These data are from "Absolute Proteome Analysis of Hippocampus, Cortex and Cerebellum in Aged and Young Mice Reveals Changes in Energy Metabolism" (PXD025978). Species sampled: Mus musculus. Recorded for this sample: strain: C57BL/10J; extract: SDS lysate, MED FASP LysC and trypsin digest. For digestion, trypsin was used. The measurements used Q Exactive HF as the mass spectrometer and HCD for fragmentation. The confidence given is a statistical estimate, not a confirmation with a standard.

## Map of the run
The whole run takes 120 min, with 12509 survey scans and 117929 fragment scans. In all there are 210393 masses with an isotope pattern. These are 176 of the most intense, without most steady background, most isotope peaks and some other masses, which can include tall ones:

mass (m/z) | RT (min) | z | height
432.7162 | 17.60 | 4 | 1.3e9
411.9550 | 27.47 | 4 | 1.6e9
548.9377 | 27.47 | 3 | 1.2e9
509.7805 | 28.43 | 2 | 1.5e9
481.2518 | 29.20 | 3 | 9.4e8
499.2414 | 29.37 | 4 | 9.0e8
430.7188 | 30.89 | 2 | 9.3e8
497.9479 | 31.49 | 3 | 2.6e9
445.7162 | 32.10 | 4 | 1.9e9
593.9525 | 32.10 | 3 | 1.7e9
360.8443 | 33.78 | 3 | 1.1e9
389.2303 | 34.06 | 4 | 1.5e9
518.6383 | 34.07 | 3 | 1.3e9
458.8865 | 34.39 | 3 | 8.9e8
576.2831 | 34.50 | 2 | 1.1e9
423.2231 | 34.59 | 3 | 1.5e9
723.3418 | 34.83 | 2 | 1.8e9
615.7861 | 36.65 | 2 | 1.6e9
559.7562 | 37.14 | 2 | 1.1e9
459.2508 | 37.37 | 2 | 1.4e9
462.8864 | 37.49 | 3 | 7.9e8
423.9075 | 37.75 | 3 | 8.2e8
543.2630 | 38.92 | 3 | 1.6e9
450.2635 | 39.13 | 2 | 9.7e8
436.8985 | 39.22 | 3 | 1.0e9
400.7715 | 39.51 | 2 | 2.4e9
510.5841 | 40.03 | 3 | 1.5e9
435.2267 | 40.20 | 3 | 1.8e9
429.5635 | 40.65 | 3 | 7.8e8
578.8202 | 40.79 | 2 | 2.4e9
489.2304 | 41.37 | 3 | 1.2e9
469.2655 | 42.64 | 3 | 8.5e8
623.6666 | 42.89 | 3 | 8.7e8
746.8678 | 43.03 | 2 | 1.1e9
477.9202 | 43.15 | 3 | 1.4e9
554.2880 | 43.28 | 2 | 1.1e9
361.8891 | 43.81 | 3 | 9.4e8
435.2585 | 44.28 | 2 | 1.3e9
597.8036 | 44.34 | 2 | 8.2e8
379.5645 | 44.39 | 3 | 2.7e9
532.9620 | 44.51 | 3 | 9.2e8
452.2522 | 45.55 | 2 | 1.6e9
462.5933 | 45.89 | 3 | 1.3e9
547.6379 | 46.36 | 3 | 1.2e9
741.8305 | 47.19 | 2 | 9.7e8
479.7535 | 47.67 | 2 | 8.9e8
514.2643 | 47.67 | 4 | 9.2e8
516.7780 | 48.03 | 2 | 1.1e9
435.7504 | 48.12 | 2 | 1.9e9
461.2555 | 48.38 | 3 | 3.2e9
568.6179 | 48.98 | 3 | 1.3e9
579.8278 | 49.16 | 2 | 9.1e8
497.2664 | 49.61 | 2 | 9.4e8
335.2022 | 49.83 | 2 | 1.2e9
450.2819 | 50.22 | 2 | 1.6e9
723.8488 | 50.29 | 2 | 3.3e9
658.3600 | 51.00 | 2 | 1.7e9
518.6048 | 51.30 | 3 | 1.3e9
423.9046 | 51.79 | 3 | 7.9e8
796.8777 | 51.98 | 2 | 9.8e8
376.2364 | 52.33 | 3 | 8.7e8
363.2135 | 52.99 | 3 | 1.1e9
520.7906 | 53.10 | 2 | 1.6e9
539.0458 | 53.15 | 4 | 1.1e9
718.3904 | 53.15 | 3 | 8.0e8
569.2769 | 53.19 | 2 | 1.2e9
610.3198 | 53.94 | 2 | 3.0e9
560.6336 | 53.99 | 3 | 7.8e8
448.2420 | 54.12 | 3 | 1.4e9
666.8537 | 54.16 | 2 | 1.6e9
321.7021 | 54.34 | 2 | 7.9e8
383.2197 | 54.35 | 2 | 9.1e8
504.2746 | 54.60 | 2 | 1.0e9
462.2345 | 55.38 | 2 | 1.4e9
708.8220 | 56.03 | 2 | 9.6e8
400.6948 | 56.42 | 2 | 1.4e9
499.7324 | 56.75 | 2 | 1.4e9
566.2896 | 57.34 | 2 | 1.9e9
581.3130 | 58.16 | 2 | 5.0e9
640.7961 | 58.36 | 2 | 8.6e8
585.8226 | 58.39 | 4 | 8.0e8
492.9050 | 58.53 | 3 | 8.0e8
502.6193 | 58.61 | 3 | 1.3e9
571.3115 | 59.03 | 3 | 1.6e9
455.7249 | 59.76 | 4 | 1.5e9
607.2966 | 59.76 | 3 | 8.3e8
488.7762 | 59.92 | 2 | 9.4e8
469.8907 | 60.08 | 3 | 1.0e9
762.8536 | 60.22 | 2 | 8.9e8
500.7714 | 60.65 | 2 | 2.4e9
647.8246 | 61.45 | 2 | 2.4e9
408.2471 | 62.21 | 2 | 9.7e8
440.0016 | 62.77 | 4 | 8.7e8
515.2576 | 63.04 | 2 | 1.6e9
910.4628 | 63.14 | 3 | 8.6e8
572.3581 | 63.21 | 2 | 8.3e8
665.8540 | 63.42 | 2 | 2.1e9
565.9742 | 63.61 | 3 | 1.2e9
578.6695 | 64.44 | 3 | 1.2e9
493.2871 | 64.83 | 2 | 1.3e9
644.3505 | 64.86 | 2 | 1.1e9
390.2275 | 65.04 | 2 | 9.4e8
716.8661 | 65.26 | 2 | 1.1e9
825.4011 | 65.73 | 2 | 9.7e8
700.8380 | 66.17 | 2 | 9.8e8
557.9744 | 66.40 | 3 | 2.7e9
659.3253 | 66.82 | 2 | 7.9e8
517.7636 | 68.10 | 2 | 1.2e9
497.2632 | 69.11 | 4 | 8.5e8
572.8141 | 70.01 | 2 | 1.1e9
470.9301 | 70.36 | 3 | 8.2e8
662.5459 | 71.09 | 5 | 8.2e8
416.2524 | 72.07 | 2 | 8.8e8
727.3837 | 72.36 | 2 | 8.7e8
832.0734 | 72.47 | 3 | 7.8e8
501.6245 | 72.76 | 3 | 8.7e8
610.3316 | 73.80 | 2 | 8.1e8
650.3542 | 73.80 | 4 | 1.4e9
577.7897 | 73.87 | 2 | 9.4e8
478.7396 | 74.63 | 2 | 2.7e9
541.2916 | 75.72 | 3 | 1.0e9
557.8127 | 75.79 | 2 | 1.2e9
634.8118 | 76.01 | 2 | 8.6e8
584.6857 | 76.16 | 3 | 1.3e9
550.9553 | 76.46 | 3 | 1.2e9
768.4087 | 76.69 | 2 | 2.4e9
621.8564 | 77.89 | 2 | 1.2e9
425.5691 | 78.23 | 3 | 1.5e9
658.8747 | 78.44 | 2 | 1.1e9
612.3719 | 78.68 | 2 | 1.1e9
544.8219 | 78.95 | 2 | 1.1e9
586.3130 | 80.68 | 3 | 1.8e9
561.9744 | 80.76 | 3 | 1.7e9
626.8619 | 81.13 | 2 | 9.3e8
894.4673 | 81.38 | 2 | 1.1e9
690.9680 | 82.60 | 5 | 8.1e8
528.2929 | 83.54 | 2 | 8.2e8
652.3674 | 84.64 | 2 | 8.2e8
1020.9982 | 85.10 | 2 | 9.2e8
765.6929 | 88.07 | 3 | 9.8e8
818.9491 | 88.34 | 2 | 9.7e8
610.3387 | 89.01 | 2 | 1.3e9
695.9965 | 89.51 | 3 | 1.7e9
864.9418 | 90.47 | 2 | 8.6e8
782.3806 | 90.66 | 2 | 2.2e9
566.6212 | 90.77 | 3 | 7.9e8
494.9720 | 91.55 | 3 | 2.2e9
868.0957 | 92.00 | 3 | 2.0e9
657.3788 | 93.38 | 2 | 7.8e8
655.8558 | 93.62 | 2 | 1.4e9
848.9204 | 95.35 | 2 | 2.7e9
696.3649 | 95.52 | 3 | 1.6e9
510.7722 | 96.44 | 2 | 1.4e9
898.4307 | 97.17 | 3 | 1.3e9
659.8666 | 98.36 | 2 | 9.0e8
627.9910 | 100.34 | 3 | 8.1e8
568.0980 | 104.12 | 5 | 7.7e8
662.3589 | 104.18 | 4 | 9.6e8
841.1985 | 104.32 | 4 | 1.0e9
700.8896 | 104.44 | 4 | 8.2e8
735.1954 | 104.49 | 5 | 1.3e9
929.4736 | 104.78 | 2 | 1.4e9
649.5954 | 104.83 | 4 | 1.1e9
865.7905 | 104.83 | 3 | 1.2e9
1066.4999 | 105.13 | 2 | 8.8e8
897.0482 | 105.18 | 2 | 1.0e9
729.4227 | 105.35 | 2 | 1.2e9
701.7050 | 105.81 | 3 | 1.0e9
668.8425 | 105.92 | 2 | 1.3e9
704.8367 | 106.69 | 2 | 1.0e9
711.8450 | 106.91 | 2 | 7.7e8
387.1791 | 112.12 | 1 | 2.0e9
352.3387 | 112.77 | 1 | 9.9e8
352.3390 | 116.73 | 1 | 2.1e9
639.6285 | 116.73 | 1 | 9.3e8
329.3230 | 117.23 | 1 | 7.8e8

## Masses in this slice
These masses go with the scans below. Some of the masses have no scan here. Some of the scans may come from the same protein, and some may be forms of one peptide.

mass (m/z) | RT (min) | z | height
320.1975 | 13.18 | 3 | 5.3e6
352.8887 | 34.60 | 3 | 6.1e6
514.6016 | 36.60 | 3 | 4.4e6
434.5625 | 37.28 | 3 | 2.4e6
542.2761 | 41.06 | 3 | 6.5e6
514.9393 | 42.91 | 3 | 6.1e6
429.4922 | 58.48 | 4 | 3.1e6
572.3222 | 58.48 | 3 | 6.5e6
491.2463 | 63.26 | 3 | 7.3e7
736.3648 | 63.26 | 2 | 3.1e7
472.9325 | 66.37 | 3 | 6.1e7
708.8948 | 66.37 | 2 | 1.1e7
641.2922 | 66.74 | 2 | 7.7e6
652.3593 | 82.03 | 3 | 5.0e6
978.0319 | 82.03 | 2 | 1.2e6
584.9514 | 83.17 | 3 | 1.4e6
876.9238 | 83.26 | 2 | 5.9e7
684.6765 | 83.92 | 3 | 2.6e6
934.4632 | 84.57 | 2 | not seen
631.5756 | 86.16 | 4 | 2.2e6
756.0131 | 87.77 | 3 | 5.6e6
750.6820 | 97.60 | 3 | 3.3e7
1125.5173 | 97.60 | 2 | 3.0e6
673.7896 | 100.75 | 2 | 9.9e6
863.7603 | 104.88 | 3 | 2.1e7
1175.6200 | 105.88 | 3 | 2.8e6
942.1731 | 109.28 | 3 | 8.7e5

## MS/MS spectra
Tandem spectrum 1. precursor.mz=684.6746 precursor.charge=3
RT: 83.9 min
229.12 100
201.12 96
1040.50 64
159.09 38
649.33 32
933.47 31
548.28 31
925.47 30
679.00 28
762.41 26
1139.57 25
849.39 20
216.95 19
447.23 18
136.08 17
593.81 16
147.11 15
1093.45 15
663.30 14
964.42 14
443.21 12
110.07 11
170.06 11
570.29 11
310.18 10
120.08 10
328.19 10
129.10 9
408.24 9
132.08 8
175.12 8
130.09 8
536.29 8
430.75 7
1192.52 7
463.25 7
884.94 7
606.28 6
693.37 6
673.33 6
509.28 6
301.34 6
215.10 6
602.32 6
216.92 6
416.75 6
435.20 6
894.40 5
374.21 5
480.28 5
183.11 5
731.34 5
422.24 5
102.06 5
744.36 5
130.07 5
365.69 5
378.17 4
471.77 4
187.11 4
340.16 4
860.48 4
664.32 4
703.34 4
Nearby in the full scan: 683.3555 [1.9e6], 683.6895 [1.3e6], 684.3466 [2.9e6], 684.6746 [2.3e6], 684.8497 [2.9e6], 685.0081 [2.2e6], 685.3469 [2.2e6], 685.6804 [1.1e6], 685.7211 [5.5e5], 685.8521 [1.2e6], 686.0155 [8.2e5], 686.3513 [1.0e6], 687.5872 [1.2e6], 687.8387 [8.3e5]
Assigned peaks: 102.06: Imm-E; 110.07: Imm-H; 159.09: Imm-W; 175.12: y1; 365.69: b6-NH3++; 374.21: b6++; 422.24: b7-NH3++; 430.75: b7++; 435.20: y3; 471.77: b8-NH3++; 480.28: b8++; 536.29: b4-NH3; 548.28: y4; 593.81: b10-NH3++; 602.32: b10++; 663.30: y5; 679.00: p-NH3+++; 744.36: b12-NH3++; 849.39: y6; 860.48: b7; 884.94: y14++; 933.47: y15++; 964.42: y7; 1093.45: y8; 1192.52: y9
Ranking:
- WPIRHGIVEDWDLMER	0.99
Protein: Actin-related protein 3 (Actr3, Q99JY9) (or a close relative)

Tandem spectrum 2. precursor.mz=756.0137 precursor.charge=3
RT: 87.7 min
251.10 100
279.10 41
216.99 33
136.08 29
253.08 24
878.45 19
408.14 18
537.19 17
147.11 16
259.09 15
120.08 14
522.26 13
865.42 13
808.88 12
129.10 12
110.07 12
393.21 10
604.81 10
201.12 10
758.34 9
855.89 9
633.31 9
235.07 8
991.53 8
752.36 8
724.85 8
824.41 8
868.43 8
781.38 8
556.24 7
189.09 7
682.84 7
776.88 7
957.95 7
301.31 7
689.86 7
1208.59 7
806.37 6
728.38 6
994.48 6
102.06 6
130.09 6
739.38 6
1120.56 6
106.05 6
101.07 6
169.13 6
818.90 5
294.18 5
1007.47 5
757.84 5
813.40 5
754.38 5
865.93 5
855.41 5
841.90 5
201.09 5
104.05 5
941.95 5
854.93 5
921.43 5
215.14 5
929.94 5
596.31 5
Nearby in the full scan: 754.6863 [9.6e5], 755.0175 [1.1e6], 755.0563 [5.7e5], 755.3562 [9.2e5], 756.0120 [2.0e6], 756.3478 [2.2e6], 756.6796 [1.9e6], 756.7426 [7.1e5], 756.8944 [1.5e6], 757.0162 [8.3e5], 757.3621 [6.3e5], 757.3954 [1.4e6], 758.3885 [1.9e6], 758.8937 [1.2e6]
Assigned peaks: 102.06: Imm-E; 104.05: Imm-M; 106.05: y1; 110.07: Imm-H; 120.08: Imm-F; 136.08: Imm-Y; 189.09: y2-CH4SO; 201.12: int(SI); 235.07: y2-H2O; 251.10: a2; 253.08: y2; 259.09: int(EE); 279.10: b2; 408.14: b3; 537.19: b4; 556.24: y5; 752.36: y7; 757.84: b13++; 758.34: b13++ M+1; 776.88: y15-CH4SO++; 806.37: b14++; 808.88: y15++; 855.89: b15++; 865.42: y16++; 921.43: y17-NH3++; 929.94: y17++; 957.95: b17++; 994.48: y18++; 1007.47: b18++
Ranking:
- DYEEIGPSICRHNPVFGVM[Oxidation]S	0.99
Protein: Actin-related protein 3 (Actr3, Q99JY9)

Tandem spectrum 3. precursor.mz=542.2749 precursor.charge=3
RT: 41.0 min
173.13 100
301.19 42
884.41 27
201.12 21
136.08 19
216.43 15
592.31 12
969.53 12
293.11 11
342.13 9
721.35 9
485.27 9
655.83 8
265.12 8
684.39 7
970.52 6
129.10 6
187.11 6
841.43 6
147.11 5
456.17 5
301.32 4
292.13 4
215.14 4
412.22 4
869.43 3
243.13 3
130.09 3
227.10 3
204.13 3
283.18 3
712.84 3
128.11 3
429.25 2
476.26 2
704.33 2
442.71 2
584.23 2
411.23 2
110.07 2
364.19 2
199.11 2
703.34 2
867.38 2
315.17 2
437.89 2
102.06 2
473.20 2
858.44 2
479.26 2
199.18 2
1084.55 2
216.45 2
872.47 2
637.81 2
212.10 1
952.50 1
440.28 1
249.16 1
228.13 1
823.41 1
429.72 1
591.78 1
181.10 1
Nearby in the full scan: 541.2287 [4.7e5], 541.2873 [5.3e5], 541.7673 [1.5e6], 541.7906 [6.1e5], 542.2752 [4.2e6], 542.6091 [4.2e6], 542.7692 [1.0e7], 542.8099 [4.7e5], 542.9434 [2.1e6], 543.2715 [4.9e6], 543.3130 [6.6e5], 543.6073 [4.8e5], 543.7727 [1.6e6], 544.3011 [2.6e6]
Assigned peaks: none made
Ranking: unidentified

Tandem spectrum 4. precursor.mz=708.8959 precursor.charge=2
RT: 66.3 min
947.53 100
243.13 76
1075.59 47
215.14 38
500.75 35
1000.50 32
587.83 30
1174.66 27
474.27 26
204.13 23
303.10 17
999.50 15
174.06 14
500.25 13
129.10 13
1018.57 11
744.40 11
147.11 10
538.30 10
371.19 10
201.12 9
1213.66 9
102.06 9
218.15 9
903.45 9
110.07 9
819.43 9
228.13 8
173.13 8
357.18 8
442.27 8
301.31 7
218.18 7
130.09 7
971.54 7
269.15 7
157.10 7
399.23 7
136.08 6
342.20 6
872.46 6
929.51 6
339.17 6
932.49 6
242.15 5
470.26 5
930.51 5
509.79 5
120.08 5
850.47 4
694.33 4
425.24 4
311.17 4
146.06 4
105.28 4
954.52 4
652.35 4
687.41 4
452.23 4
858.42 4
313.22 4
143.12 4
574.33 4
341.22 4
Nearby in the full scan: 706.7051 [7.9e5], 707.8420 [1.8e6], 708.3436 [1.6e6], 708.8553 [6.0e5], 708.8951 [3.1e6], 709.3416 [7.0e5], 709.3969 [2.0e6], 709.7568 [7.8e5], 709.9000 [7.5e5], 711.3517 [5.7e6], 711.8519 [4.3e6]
Assigned peaks: 102.06: Imm-E; 129.10: y1-H2O; 130.09: y1-NH3; 136.08: Imm-Y; 147.11: y1; 157.10: int(VG); 204.13: y2; 215.14: a2; 228.13: int(VGA); 243.13: b2; 342.20: b3; 357.18: int(EVGA); 399.23: b4; 442.27: a5; 470.26: b5; 474.27: y8++; 509.79: y9++; 538.30: y10++; 574.33: y5; 587.83: y11++; 652.35: y12++; 687.41: y6; 744.40: int(PYLRVD); 850.47: y7; 929.51: y8-H2O; 930.51: y8-NH3; 947.53: y8; 1018.57: y9; 1075.59: y10; 1174.66: y11; 1213.66: b11
Ranking:
- LEVGAPYLRVDGK	0.99
Protein: Protocadherin 1 (Pcdh1, Q8CFX3)

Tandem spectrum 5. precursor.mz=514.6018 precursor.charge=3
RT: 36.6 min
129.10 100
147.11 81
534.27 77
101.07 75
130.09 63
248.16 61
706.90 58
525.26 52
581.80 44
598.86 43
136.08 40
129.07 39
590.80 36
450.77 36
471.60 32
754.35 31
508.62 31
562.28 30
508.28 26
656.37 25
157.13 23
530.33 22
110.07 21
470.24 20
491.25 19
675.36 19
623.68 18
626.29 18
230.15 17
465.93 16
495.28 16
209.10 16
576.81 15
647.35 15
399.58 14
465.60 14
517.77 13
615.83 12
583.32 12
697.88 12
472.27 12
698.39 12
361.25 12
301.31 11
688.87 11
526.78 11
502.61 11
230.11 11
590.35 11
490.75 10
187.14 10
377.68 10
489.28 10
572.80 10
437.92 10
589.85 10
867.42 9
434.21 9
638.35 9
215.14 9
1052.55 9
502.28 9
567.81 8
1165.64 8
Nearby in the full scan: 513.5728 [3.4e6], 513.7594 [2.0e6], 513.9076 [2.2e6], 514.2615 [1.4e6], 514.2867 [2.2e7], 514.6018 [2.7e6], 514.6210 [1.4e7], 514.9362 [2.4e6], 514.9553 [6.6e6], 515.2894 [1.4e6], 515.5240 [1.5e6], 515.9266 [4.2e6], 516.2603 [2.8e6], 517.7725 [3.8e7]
Assigned peaks: 101.07: Imm-Q; 129.10: y1-H2O; 130.09: y1-NH3; 147.11: y1; 377.68: b7++; 491.25: y4; 562.28: y5; 626.29: b6; 675.36: y6; 754.35: b7; 867.42: b8
Ranking:
- PREDGAQLLASQEK	0.90
Protein: Large ribosomal subunit protein mL65 (Mrps30, Q9D0G0)

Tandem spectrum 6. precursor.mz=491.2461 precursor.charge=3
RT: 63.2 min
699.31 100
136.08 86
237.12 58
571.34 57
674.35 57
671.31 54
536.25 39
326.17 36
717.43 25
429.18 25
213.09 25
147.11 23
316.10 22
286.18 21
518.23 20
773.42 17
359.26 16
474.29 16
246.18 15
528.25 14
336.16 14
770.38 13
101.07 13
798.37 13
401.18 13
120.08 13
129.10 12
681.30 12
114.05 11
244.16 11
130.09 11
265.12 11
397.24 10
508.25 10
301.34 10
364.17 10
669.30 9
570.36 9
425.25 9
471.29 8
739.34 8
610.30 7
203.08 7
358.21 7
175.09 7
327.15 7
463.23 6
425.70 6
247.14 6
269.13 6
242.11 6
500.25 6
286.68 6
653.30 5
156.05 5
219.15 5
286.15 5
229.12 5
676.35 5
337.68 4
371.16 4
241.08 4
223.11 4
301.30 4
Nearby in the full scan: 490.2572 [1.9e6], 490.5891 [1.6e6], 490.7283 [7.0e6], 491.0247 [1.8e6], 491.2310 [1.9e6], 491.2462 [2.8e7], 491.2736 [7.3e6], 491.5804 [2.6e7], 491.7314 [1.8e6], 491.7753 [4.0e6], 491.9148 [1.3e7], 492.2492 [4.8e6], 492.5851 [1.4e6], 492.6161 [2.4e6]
Assigned peaks: 129.10: y1-H2O; 130.09: y1-NH3; 136.08: Imm-Y; 147.11: y1; 175.09: int(VC-CO); 203.08: int(VC); 213.09: int(PD); 229.12: int(DL); 246.18: y2; 269.13: b2-NH3; 286.15: b2; 286.18: y5++; 316.10: int(CPD); 326.17: int(PDL); 337.68: y6++; 359.26: y3; 429.18: int(CPDL); 474.29: y4; 508.25: a4; 518.23: b4-H2O; 536.25: b4; 571.34: y5; 671.31: a5; 674.35: y6; 681.30: b5-H2O; 699.31: b5; 770.38: a6; 773.42: y7; 798.37: b6
Ranking:
- ERYSYVCPDLVK	0.99
Protein: Actin-related protein 3 (Actr3, Q99JY9)

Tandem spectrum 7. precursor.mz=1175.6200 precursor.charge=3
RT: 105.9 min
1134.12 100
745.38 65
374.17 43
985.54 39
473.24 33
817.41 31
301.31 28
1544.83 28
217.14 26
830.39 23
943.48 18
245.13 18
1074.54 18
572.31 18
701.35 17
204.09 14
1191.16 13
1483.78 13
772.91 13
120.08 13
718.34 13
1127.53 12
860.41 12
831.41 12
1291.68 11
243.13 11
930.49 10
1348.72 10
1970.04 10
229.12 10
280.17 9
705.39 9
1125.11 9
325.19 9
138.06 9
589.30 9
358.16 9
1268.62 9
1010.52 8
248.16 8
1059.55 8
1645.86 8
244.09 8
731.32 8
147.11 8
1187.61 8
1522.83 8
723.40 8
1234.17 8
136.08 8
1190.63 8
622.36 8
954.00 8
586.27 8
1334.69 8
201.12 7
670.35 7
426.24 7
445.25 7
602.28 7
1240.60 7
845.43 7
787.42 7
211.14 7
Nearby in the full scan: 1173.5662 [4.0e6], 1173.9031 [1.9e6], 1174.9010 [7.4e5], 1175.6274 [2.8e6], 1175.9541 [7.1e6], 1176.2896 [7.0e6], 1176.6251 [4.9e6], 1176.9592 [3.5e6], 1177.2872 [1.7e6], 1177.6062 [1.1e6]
Assigned peaks: 120.08: Imm-F; 147.11: y1; 201.12: int(SI); 211.14: int(IP); 217.14: a2; 229.12: int(EV); 243.13: int(IE); 245.13: b2; 248.16: y2; 325.19: int(LPN); 358.16: int(VEE); 374.17: b3; 426.24: int(PNLT); 445.25: a4; 473.24: b4; 572.31: b5; 622.36: int(PSLPNL); 701.35: b6; 745.38: y6; 772.91: y13++; 830.39: b7; 860.41: y7; 943.48: b8; 985.54: y17++; 1074.54: y9; 1125.11: y20-H2O++; 1127.53: b10-H2O; 1134.12: y20++; 1187.61: y10; 1234.17: y22++; 1240.60: b11-H2O; 1291.68: y23++; 1334.69: y11; 1544.83: y13; 1645.86: y14; 1970.04: y17
Ranking:
- MIEVVEEIDSIPSLPNLTPLFITIDPERDTK	0.99
Protein: Protein SCO1 homolog, mitochondrial (Sco1, Q5SUC9)

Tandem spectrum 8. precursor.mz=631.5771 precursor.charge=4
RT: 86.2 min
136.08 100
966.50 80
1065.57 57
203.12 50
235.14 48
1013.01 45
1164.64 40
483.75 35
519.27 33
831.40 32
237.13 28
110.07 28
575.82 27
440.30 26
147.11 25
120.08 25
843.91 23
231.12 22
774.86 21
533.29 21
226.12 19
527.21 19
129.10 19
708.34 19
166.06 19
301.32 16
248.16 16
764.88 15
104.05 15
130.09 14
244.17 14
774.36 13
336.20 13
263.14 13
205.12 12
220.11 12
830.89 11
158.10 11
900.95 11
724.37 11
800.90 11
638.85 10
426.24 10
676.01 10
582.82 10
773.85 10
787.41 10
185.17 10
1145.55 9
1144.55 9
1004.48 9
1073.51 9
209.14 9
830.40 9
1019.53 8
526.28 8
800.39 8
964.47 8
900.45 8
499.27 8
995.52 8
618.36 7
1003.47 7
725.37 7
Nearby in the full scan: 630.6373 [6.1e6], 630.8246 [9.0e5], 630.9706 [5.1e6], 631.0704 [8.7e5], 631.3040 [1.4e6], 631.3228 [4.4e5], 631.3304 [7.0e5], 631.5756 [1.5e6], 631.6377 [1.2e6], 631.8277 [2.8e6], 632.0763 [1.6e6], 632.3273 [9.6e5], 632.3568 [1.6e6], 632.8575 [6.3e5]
Assigned peaks: 110.07: Imm-H; 120.08: Imm-F; 129.10: y1-H2O; 130.09: y1-NH3; 136.08: Imm-Y; 147.11: y1; 235.14: a2; 248.16: y2; 263.14: b2; 336.20: int(VVH); 499.27: b4; 638.85: b12-NH3++; 708.34: y11++; 724.37: b6; 764.88: y12++; 787.41: y20+++; 800.39: y13++; 800.90: y13++ M+1; 843.91: y14++; 900.45: y15++; 900.95: y15++ M+1; 964.47: y16++; 995.52: b9; 1004.48: y17-NH3++; 1013.01: y17++
Ranking:
- YVVHPQISALNADRWYQSFTK	0.99
Protein: Large ribosomal subunit protein mL65 (Mrps30, Q9D0G0)

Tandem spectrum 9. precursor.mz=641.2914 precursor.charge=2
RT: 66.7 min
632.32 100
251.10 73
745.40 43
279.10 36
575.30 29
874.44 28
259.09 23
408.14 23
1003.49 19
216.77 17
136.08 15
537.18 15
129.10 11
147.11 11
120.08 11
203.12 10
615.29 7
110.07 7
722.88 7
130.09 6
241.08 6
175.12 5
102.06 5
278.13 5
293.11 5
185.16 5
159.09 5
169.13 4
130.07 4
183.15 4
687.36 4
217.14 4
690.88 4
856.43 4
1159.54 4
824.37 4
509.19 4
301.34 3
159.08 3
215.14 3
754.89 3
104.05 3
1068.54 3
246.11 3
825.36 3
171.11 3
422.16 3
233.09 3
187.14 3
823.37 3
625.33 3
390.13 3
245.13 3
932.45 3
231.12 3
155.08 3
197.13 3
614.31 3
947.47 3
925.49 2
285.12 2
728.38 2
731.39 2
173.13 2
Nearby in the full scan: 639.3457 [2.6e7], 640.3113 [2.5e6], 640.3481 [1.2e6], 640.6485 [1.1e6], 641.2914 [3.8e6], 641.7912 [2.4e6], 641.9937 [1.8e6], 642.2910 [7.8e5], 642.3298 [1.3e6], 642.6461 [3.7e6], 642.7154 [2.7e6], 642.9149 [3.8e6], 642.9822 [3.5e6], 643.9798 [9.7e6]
Compared with scan 2, this peptide measures about 984.45 Da lighter. Recurring here: that scan's b2, b3 and b4.
Assigned peaks: 102.06: Imm-E; 136.08: Imm-Y; 155.08: int(GP); 171.11: int(IG); 175.12: y1; 241.08: int(EE-H2O); 251.10: a2; 259.09: int(EE); 278.13: y2; 279.10: b2; 293.11: int(YE); 390.13: b3-H2O; 408.14: b3; 422.16: int(YEE); 509.19: a4; 537.18: b4; 575.30: y5; 614.31: y6-H2O; 615.29: y6-NH3; 632.32: y6; 728.38: y7-NH3; 745.40: y7; 874.44: y8; 1003.49: y9
Ranking:
- DYEEIGPSICR	0.99
Protein: Actin-related protein 3 (Actr3, Q99JY9)

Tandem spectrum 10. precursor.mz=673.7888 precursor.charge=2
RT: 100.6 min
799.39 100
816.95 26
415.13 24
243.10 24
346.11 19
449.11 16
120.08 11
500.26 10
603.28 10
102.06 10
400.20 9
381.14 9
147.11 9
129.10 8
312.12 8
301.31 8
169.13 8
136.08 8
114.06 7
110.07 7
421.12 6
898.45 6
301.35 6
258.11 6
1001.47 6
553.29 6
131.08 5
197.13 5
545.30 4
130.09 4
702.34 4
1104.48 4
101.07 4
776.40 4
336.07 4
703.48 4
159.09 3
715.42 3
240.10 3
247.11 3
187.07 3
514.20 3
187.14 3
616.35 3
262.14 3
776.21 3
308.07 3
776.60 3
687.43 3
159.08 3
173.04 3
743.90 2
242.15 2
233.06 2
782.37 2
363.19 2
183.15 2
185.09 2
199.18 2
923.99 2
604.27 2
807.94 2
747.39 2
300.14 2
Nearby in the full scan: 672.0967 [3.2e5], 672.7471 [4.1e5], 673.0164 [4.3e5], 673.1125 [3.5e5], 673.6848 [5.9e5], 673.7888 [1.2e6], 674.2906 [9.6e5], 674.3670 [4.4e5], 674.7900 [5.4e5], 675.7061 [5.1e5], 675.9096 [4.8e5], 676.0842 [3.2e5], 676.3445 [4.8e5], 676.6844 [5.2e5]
Assigned peaks: none made
Ranking: unidentified

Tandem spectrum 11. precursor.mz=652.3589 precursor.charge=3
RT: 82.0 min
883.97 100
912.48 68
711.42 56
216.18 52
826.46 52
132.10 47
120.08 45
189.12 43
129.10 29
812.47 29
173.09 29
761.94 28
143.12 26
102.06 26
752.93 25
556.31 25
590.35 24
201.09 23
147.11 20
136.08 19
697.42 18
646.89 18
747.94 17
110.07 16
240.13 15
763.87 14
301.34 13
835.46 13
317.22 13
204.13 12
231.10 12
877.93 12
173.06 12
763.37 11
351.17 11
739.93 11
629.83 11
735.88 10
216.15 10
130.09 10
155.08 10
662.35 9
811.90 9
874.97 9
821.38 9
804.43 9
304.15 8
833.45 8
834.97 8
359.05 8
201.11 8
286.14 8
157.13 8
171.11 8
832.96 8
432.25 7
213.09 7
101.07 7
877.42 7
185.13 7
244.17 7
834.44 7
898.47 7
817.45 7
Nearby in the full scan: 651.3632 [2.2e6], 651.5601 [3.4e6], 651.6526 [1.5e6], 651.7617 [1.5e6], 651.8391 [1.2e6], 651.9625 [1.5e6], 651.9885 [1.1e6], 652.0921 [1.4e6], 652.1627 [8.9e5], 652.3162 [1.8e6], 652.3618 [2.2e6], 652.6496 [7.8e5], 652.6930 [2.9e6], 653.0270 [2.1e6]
Assigned peaks: 101.07: Imm-Q; 102.06: Imm-E; 132.10: y1; 157.13: int(LA-CO); 171.11: y2-H2O; 173.06: int(DG); 173.09: int(AE-CO); 185.13: int(LA); 189.12: y2; 201.09: int(AE); 213.09: int(ET-H2O); 231.10: int(ET); 286.14: y3-H2O; 304.15: y3; 590.35: b10++; 646.89: b11++; 711.42: b12++; 752.93: b13-H2O++; 761.94: b13++; 817.45: b14-H2O++; 826.46: b14++; 874.97: b15-H2O++; 883.97: b15++; 912.48: b16++
Ranking:
- VNVLRRQLAELETEDGL	0.90
Protein: Myotubularin-related protein 9 (Mtmr9, Q9Z2D0)

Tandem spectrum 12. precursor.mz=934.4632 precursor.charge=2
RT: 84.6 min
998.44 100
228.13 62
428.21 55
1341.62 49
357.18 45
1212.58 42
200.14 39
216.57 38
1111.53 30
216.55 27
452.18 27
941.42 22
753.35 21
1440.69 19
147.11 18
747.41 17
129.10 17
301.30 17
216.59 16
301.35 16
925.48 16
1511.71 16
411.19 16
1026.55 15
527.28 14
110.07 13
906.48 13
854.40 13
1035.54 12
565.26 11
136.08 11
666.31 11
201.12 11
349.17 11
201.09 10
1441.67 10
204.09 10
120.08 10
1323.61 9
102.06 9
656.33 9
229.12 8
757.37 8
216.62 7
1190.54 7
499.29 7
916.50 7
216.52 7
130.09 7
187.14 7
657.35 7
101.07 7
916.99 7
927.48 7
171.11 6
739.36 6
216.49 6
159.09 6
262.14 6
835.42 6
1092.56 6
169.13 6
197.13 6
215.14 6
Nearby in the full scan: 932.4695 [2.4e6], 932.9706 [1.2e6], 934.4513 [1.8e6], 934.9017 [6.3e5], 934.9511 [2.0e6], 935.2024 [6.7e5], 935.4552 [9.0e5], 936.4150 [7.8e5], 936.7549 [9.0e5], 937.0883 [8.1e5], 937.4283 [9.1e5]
Assigned peaks: 102.06: Imm-E; 129.10: y1-H2O; 130.09: y1-NH3; 147.11: y1; 200.14: a2; 228.13: b2; 262.14: y2; 349.17: y3; 357.18: b3; 411.19: b4-NH3; 428.21: b4; 452.18: y4; 499.29: a5; 527.28: b5; 565.26: y5; 656.33: b6; 739.36: b7-H2O; 757.37: b7; 927.48: b9
Ranking:
- NLEAVETLGSTSVICSDK isolated at M+2	0.99
Protein: Potassium-transporting ATPase alpha chain 1 (Atp4a, Q64436)

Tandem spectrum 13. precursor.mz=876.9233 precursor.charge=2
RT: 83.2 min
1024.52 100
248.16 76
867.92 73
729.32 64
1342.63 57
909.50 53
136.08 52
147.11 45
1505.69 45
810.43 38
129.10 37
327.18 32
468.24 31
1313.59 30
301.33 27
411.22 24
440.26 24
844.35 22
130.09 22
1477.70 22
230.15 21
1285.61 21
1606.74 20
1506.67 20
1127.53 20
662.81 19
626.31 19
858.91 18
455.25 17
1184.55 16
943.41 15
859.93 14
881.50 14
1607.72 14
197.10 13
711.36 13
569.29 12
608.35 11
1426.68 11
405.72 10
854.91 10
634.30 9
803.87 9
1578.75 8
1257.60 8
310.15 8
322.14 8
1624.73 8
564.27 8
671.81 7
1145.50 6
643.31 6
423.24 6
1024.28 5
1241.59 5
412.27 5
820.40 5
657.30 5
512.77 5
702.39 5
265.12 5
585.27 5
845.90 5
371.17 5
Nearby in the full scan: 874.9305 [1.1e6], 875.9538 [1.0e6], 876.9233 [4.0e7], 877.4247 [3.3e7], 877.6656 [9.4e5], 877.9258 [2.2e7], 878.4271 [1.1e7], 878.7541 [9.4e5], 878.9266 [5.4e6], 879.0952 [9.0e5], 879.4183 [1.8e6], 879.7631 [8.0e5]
Assigned peaks: 129.10: y1-H2O; 130.09: y1-NH3; 136.08: Imm-Y; 147.11: y1; 230.15: y2-H2O; 248.16: y2; 265.12: int(YT); 310.15: b3-NH3; 322.14: int(TGY); 327.18: b3; 371.17: int(PACV); 405.72: b8++; 411.22: y3; 423.24: b4-NH3; 440.26: b4; 455.25: b9++; 468.24: y4; 512.77: b10++; 564.27: b11++; 569.29: y5; 585.27: int(PACVVD); 608.35: b6; 626.31: y6; 634.30: b13-H2O++; 643.31: b13++; 657.30: y13++; 662.81: b14-H2O++; 671.81: b14++; 711.36: b7; 729.32: y7; 803.87: b16++; 810.43: b8; 820.40: y16++; 844.35: y8; 867.92: p-H2O++; 881.50: a9; 909.50: b9; 943.41: y9; 1024.52: b10; 1127.53: b11; 1145.50: y11; 1184.55: b12; 1257.60: a13; 1285.61: b13; 1313.59: y13; 1342.63: b14; 1426.68: y14; 1477.70: a15; 1505.69: b15; 1578.75: a16; 1606.74: b16
Ranking:
- [Acetyl]-AGRLPACVVDCGTGYTK	0.99
Protein: Actin-related protein 3 (Actr3, Q99JY9)

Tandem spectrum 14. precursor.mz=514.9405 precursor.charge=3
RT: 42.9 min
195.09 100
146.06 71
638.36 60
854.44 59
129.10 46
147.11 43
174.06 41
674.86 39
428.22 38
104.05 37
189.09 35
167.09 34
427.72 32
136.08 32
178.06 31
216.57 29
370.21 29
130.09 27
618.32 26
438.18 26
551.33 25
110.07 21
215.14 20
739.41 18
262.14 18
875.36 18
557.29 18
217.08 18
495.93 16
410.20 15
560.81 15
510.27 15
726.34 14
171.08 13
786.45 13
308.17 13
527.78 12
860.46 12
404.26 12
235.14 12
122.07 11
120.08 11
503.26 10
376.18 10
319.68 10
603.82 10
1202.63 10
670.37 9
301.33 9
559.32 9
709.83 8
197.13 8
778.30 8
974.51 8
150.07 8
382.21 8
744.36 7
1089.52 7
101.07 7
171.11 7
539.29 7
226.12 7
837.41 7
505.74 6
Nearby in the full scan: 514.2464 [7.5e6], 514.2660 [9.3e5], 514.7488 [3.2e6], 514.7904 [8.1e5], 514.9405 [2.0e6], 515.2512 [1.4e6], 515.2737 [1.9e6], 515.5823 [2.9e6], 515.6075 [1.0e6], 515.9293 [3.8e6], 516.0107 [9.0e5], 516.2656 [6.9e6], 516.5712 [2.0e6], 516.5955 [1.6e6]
Assigned peaks: 101.07: Imm-Q; 110.07: Imm-H; 129.10: y1-H2O; 130.09: y1-NH3; 136.08: Imm-Y; 147.11: y1; 167.09: a2; 195.09: b2; 262.14: y2; 308.17: b3; 376.18: y3; 382.21: b7++; 495.93: y12+++; 527.78: b9++; 560.81: y9++; 618.32: y10++; 674.86: y11++
Ranking:
- GHIDALRYQINDK	0.99
Protein: Large ribosomal subunit protein mL65 (Mrps30, Q9D0G0)

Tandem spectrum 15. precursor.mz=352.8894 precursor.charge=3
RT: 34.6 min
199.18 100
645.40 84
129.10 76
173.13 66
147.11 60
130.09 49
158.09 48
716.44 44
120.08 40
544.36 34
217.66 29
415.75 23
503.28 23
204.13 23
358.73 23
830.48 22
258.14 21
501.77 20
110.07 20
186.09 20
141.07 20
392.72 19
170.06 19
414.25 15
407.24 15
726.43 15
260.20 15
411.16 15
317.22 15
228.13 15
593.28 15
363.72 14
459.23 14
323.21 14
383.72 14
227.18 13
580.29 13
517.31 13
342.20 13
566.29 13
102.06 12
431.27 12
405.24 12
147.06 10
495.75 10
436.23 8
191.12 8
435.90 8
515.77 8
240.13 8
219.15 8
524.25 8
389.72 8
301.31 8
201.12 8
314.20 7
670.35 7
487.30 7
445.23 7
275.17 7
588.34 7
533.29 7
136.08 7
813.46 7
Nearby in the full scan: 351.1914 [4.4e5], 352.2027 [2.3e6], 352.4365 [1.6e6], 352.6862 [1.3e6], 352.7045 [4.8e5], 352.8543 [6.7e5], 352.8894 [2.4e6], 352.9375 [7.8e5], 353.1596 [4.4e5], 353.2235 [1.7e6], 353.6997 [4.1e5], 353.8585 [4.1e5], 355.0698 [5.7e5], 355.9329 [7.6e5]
Assigned peaks: 129.10: y1-H2O; 130.09: y1-NH3; 147.11: y1; 158.09: int(NA-CO); 186.09: int(NA); 199.18: a2; 204.13: y2; 227.18: b2; 228.13: int(IN); 258.14: y3-NH3; 275.17: y3; 314.20: y6-H2O++; 323.21: y6++; 358.73: y7++; 407.24: y8-NH3++; 414.25: y4-NH3; 415.75: y8++; 431.27: y4; 544.36: y5; 645.40: y6; 716.44: y7; 813.46: y8-NH3; 830.48: y8
Ranking:
- LINATLRAGK	0.99
Protein: Myotubularin-related protein 9 (Mtmr9, Q9Z2D0)

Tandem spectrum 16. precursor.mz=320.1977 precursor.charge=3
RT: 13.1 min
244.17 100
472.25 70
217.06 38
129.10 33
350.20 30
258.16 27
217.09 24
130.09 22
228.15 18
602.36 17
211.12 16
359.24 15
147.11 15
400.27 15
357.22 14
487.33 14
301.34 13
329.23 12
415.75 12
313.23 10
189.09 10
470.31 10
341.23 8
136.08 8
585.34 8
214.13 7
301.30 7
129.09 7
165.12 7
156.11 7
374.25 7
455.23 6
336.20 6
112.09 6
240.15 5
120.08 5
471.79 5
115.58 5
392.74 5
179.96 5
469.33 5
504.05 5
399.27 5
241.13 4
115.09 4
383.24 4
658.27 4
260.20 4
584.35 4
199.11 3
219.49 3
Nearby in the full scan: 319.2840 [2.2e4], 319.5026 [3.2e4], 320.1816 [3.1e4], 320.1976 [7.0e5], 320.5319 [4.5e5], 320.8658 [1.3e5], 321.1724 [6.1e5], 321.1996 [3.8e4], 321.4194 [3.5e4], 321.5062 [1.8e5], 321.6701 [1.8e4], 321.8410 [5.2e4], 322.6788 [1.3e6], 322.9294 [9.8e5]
Assigned peaks: 112.09: Imm-R-NH3; 129.10: y1-H2O; 130.09: y1-NH3; 147.11: y1; 228.15: int(AR); 240.15: b2-H2O; 241.13: b2-NH3; 244.17: y4++; 258.16: b2; 260.20: y2; 329.23: a3; 341.23: int(ARL); 350.20: b6++; 357.22: b3; 399.27: y3-NH3; 455.23: b4-NH3; 469.33: y4-H2O; 470.31: y4-NH3; 472.25: b4; 487.33: y4; 584.35: y5-H2O; 585.34: y5-NH3; 602.36: y5
Ranking:
- RTVDARLK	0.99
Protein: Actin-related protein 3 (Actr3, Q99JY9)

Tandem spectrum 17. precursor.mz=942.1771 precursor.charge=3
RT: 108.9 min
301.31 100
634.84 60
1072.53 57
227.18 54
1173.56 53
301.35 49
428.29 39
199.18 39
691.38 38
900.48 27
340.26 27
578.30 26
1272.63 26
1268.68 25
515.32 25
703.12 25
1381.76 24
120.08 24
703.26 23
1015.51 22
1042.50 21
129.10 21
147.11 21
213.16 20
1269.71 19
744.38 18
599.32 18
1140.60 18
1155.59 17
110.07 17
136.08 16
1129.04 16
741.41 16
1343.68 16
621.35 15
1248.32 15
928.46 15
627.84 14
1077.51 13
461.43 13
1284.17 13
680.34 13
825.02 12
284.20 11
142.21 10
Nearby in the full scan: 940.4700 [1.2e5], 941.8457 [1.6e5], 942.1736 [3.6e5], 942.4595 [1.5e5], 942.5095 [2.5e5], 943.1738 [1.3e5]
Assigned peaks: 129.10: y1-H2O; 147.11: y1; 213.16: b2; 284.20: int(AIV); 428.29: y4; 515.32: y5; 744.38: y7; 900.48: y9; 1015.51: y10; 1072.53: y11; 1155.59: b23++; 1173.56: y12; 1269.71: b12; 1272.63: y13; 1343.68: y14
Ranking:
- LVIVESCQRLGAIVAVTGDGVNDSPALK	0.90
Protein: Potassium-transporting ATPase alpha chain 1 (Atp4a, Q64436)

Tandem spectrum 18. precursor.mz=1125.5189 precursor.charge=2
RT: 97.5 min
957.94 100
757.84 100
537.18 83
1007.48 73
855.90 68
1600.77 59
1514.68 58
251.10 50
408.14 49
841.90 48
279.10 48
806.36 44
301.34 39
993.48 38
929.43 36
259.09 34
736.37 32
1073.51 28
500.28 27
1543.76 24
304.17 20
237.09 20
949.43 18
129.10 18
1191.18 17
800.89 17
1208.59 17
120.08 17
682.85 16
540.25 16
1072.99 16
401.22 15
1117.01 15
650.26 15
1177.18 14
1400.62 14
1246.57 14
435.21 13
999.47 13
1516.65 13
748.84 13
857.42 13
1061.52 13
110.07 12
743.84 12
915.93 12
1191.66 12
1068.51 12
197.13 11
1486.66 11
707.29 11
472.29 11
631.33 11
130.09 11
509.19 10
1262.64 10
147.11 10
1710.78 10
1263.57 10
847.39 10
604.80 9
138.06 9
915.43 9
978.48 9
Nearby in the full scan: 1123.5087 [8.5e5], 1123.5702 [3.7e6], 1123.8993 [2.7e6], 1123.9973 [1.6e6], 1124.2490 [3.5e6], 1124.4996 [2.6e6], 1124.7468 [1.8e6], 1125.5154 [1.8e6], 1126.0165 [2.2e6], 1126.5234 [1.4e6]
Against scan 2, this peptide measures about 16.00 Da lighter. The peaks in common include that scan's b2, b3, b4, b13++, b14++, b15++, b17++ and b18++. Shifted by that mass, divided by the ion's charge: scan 2's y2 to 237.09, y5 to 540.25, y7 to 736.37, y15++ to 800.89, y16++ to 857.42.
Assigned peaks: 110.07: Imm-H; 120.08: Imm-F; 197.13: int(PV); 237.09: y2; 251.10: a2; 259.09: int(EE); 279.10: b2; 304.17: int(VFG); 401.22: int(PVFG); 408.14: b3; 435.21: int(FGVM); 500.28: int(PVFGV); 509.19: a4; 537.18: b4; 540.25: y5; 631.33: int(PVFGVM); 650.26: b5; 707.29: b6; 736.37: y7; 757.84: b13++; 800.89: y15++; 806.36: b14++; 847.39: b15-NH3++; 855.90: b15++; 857.42: y16++; 929.43: b16++; 949.43: b17-NH3++; 957.94: b17++; 1007.48: b18++; 1072.99: b19++; 1117.01: p-NH3++; 1246.57: y11; 1263.57: b11; 1400.62: b12; 1514.68: b13; 1543.76: y14; 1600.77: y15; 1710.78: b15
Ranking:
- DYEEIGPSICRHNPVFGVMS	0.99
Protein: Actin-related protein 3 (Actr3, Q99JY9)

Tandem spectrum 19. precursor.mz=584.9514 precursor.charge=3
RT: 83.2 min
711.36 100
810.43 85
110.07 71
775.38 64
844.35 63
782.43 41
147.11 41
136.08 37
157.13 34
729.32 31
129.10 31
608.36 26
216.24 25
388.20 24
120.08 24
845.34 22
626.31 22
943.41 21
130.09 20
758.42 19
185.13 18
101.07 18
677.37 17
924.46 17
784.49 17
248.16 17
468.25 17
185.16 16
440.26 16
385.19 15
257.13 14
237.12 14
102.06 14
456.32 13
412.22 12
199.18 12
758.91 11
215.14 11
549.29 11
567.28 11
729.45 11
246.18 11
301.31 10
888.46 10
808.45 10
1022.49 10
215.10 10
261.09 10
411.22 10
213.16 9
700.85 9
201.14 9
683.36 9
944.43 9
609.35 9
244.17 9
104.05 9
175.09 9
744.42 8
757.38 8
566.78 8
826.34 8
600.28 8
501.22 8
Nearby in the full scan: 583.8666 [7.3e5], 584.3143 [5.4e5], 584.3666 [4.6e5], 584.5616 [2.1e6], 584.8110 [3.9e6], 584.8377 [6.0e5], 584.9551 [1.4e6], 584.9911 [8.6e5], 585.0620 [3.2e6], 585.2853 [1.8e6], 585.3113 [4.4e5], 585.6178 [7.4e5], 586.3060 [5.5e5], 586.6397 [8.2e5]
The same neutral mass as scan 13, in a different charge state and at about the same time. The peaks in common include scan 13's b8, y1, y2, y3, y4, y6, y7 and y8.
Assigned peaks: 129.10: y1-H2O; 130.09: y1-NH3; 136.08: Imm-Y; 147.11: y1; 248.16: y2; 385.19: int(LPAC); 411.22: y3; 440.26: b4; 468.25: y4; 608.36: b6; 626.31: y6; 683.36: a7; 711.36: b7; 729.32: y7; 782.43: a8; 810.43: b8; 826.34: y8-H2O; 844.35: y8
Ranking:
- [Acetyl]-AGRLPACVVDCGTGYTK	0.99
Protein: Actin-related protein 3 (Actr3, Q99JY9)

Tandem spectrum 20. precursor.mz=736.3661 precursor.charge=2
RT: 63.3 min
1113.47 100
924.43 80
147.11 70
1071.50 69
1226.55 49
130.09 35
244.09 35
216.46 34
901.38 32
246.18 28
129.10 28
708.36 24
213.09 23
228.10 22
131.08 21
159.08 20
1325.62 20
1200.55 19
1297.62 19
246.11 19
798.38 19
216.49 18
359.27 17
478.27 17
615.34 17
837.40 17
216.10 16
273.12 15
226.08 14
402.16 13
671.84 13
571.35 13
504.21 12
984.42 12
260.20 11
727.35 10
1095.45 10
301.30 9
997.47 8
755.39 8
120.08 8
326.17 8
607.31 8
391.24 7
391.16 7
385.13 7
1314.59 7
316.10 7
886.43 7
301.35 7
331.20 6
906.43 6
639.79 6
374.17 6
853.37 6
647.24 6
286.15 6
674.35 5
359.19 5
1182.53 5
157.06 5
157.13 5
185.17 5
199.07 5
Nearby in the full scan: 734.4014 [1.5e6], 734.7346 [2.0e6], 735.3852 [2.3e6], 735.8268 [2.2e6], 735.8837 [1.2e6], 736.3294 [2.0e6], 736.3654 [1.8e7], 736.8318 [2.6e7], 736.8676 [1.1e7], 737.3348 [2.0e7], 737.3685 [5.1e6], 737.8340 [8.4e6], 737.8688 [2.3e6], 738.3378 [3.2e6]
The same neutral mass as scan 6, at another charge and at about the same time. The peaks in common include that scan's b2, b6, y1, y2, y3, y5 and y6.
Assigned peaks: 129.10: y1-H2O; 130.09: y1-NH3; 147.11: y1; 246.18: y2; 286.15: b2; 316.10: int(CPD); 326.17: int(PDL); 359.27: y3; 571.35: y5; 671.84: y11++; 674.35: y6; 727.35: p-H2O++; 798.38: b6; 901.38: b7; 1095.45: b9-H2O; 1113.47: b9; 1226.55: b10; 1297.62: a11; 1325.62: b11
Ranking:
- ERYSYVCPDLVK	0.99
Protein: Actin-related protein 3 (Actr3, Q99JY9)
Likely co-fragmented peptide: SANEFSETESMLK, 2+, precursor 736.83. Ions: 159.08: b2; 260.20: y2; 273.12: b3; 391.24: y3; 402.16: b4; 478.27: y4; 607.31: y5; 708.36: y6; 837.40: y7; 924.43: y8; 1071.50: y9; 1200.55: y10; 1314.59: y11

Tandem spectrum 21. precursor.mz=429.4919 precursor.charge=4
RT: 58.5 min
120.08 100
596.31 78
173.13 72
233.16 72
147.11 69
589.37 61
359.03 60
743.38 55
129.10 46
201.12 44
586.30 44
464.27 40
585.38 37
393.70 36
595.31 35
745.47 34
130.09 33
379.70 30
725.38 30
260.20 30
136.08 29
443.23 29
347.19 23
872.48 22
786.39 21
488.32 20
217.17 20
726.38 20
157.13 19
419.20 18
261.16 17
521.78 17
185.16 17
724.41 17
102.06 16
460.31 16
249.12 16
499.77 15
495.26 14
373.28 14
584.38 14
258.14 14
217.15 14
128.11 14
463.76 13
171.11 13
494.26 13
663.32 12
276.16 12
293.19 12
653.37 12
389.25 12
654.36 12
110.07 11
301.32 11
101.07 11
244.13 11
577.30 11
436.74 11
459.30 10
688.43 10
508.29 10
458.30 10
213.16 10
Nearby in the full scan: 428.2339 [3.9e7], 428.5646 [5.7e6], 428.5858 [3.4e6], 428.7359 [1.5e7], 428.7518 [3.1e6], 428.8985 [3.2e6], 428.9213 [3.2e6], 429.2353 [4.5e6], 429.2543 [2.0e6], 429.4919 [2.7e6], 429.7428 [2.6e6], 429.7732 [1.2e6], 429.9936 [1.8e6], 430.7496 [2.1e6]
Assigned peaks: 101.07: Imm-Q; 102.06: Imm-E; 110.07: Imm-H; 129.10: y1-H2O; 130.09: y1-NH3; 136.08: Imm-Y; 147.11: y1; 173.13: a2; 201.12: b2; 260.20: y2; 373.28: y3; 393.70: b6++; 443.23: b7++; 460.31: y4; 499.77: b8++; 663.32: b11-NH3++; 786.39: b6
Ranking:
- SIERYHVLQESLIK	0.99
Protein: Myotubularin-related protein 9 (Mtmr9, Q9Z2D0)
Likely co-fragmented peptide: LGVTVLTR, 2+, precursor 429.77. Ions: 171.11: b2; 389.25: y3; 488.32: y4; 589.37: y5; 688.43: y6

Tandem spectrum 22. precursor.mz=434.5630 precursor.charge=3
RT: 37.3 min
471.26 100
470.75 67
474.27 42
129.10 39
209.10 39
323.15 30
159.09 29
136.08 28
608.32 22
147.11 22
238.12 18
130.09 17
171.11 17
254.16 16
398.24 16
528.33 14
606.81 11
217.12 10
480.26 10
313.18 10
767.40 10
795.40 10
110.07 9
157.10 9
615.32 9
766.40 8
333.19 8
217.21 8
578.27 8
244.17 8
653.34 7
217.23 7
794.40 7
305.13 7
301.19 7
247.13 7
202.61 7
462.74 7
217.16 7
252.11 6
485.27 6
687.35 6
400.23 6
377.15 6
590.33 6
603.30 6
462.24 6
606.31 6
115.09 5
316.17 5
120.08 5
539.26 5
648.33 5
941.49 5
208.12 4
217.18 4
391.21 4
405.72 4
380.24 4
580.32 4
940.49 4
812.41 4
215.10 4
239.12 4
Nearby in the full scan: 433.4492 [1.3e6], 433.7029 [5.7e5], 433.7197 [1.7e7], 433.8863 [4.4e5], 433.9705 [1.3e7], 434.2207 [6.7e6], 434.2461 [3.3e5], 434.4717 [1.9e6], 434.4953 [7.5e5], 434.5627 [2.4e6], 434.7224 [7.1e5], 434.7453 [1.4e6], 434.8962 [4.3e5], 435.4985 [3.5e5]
Assigned peaks: 129.10: y1-H2O; 130.09: y1-NH3; 136.08: Imm-Y; 147.11: y1; 244.17: y2; 301.19: y3; 391.21: b3; 398.24: y4; 485.27: y5; 606.31: y10-H2O++; 606.81: y10-NH3++; 615.32: y10++; 648.33: y6; 653.34: b5
Ranking:
- AYRVYYSPGPK isolated at M+1	0.99
Protein: Protein SCO1 homolog, mitochondrial (Sco1, Q5SUC9)

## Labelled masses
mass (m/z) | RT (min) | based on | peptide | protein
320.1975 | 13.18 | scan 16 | RTVDARLK | Actr3
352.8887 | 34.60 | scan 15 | LINATLRAGK | Mtmr9
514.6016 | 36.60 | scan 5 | PREDGAQLLASQEK | Mrps30
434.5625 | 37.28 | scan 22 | AYRVYYSPGPK isolated at M+1 | Sco1
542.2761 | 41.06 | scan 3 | not assigned | -
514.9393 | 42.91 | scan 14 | GHIDALRYQINDK | Mrps30
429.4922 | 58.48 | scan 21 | SIERYHVLQESLIK | Mtmr9
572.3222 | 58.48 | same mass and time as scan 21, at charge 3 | SIERYHVLQESLIK | Mtmr9
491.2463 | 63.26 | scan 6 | ERYSYVCPDLVK | Actr3
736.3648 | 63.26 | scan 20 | ERYSYVCPDLVK | Actr3
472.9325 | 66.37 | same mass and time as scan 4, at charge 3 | LEVGAPYLRVDGK | Pcdh1
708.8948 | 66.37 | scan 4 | LEVGAPYLRVDGK | Pcdh1
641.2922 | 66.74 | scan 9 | DYEEIGPSICR | Actr3
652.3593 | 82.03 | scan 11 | VNVLRRQLAELETEDGL | Mtmr9
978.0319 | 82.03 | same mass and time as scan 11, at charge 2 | VNVLRRQLAELETEDGL | Mtmr9
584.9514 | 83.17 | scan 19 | [Acetyl]-AGRLPACVVDCGTGYTK | Actr3
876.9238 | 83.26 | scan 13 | [Acetyl]-AGRLPACVVDCGTGYTK | Actr3
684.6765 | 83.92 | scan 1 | WPIRHGIVEDWDLMER | Actr3 (or a close relative)
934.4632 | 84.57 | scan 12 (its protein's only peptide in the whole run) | NLEAVETLGSTSVICSDK isolated at M+2 | Atp4a (rests on one peptide)
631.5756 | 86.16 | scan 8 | YVVHPQISALNADRWYQSFTK | Mrps30
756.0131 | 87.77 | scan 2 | DYEEIGPSICRHNPVFGVM[Oxidation]S | Actr3
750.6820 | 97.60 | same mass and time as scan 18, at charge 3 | DYEEIGPSICRHNPVFGVMS | Actr3
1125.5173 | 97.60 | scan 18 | DYEEIGPSICRHNPVFGVMS | Actr3
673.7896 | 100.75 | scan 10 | not assigned | -
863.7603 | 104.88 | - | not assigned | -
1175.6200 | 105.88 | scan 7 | MIEVVEEIDSIPSLPNLTPLFITIDPERDTK | Sco1
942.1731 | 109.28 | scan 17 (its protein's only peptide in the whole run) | LVIVESCQRLGAIVAVTGDGVNDSPALK | Atp4a (rests on one peptide)

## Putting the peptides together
- Scans 1, 2, 6, 9, 13, 16, 18, 19 and 20: 6 peptides of Actin-related protein 3 (Actr3, Q99JY9). These scans cover residues 2-18, 76-91, 229-240, 341-348 and 399-418 of its 418 residues. 1 of the peptides could also come from a close relative.
- Scans 5, 8 and 14: 3 peptides of Large ribosomal subunit protein mL65 (Mrps30, Q9D0G0). These scans cover residues 91-111, 218-230 and 423-436 of its 442 residues.
- Scans 7 and 22: 2 peptides of Protein SCO1 homolog, mitochondrial (Sco1, Q5SUC9). These scans cover residues 163-193 and 223-233 of its 284 residues.
- Scans 11, 15 and 21: 3 peptides of Myotubularin-related protein 9 (Mtmr9, Q9Z2D0). These scans cover residues 220-229, 267-280 and 529-545 of its 545 residues.
- Scans 12 and 17: 2 peptides of Potassium-transporting ATPase alpha chain 1 (Atp4a, Q64436). These scans cover residues 370-387 and 709-736 of its 1034 residues.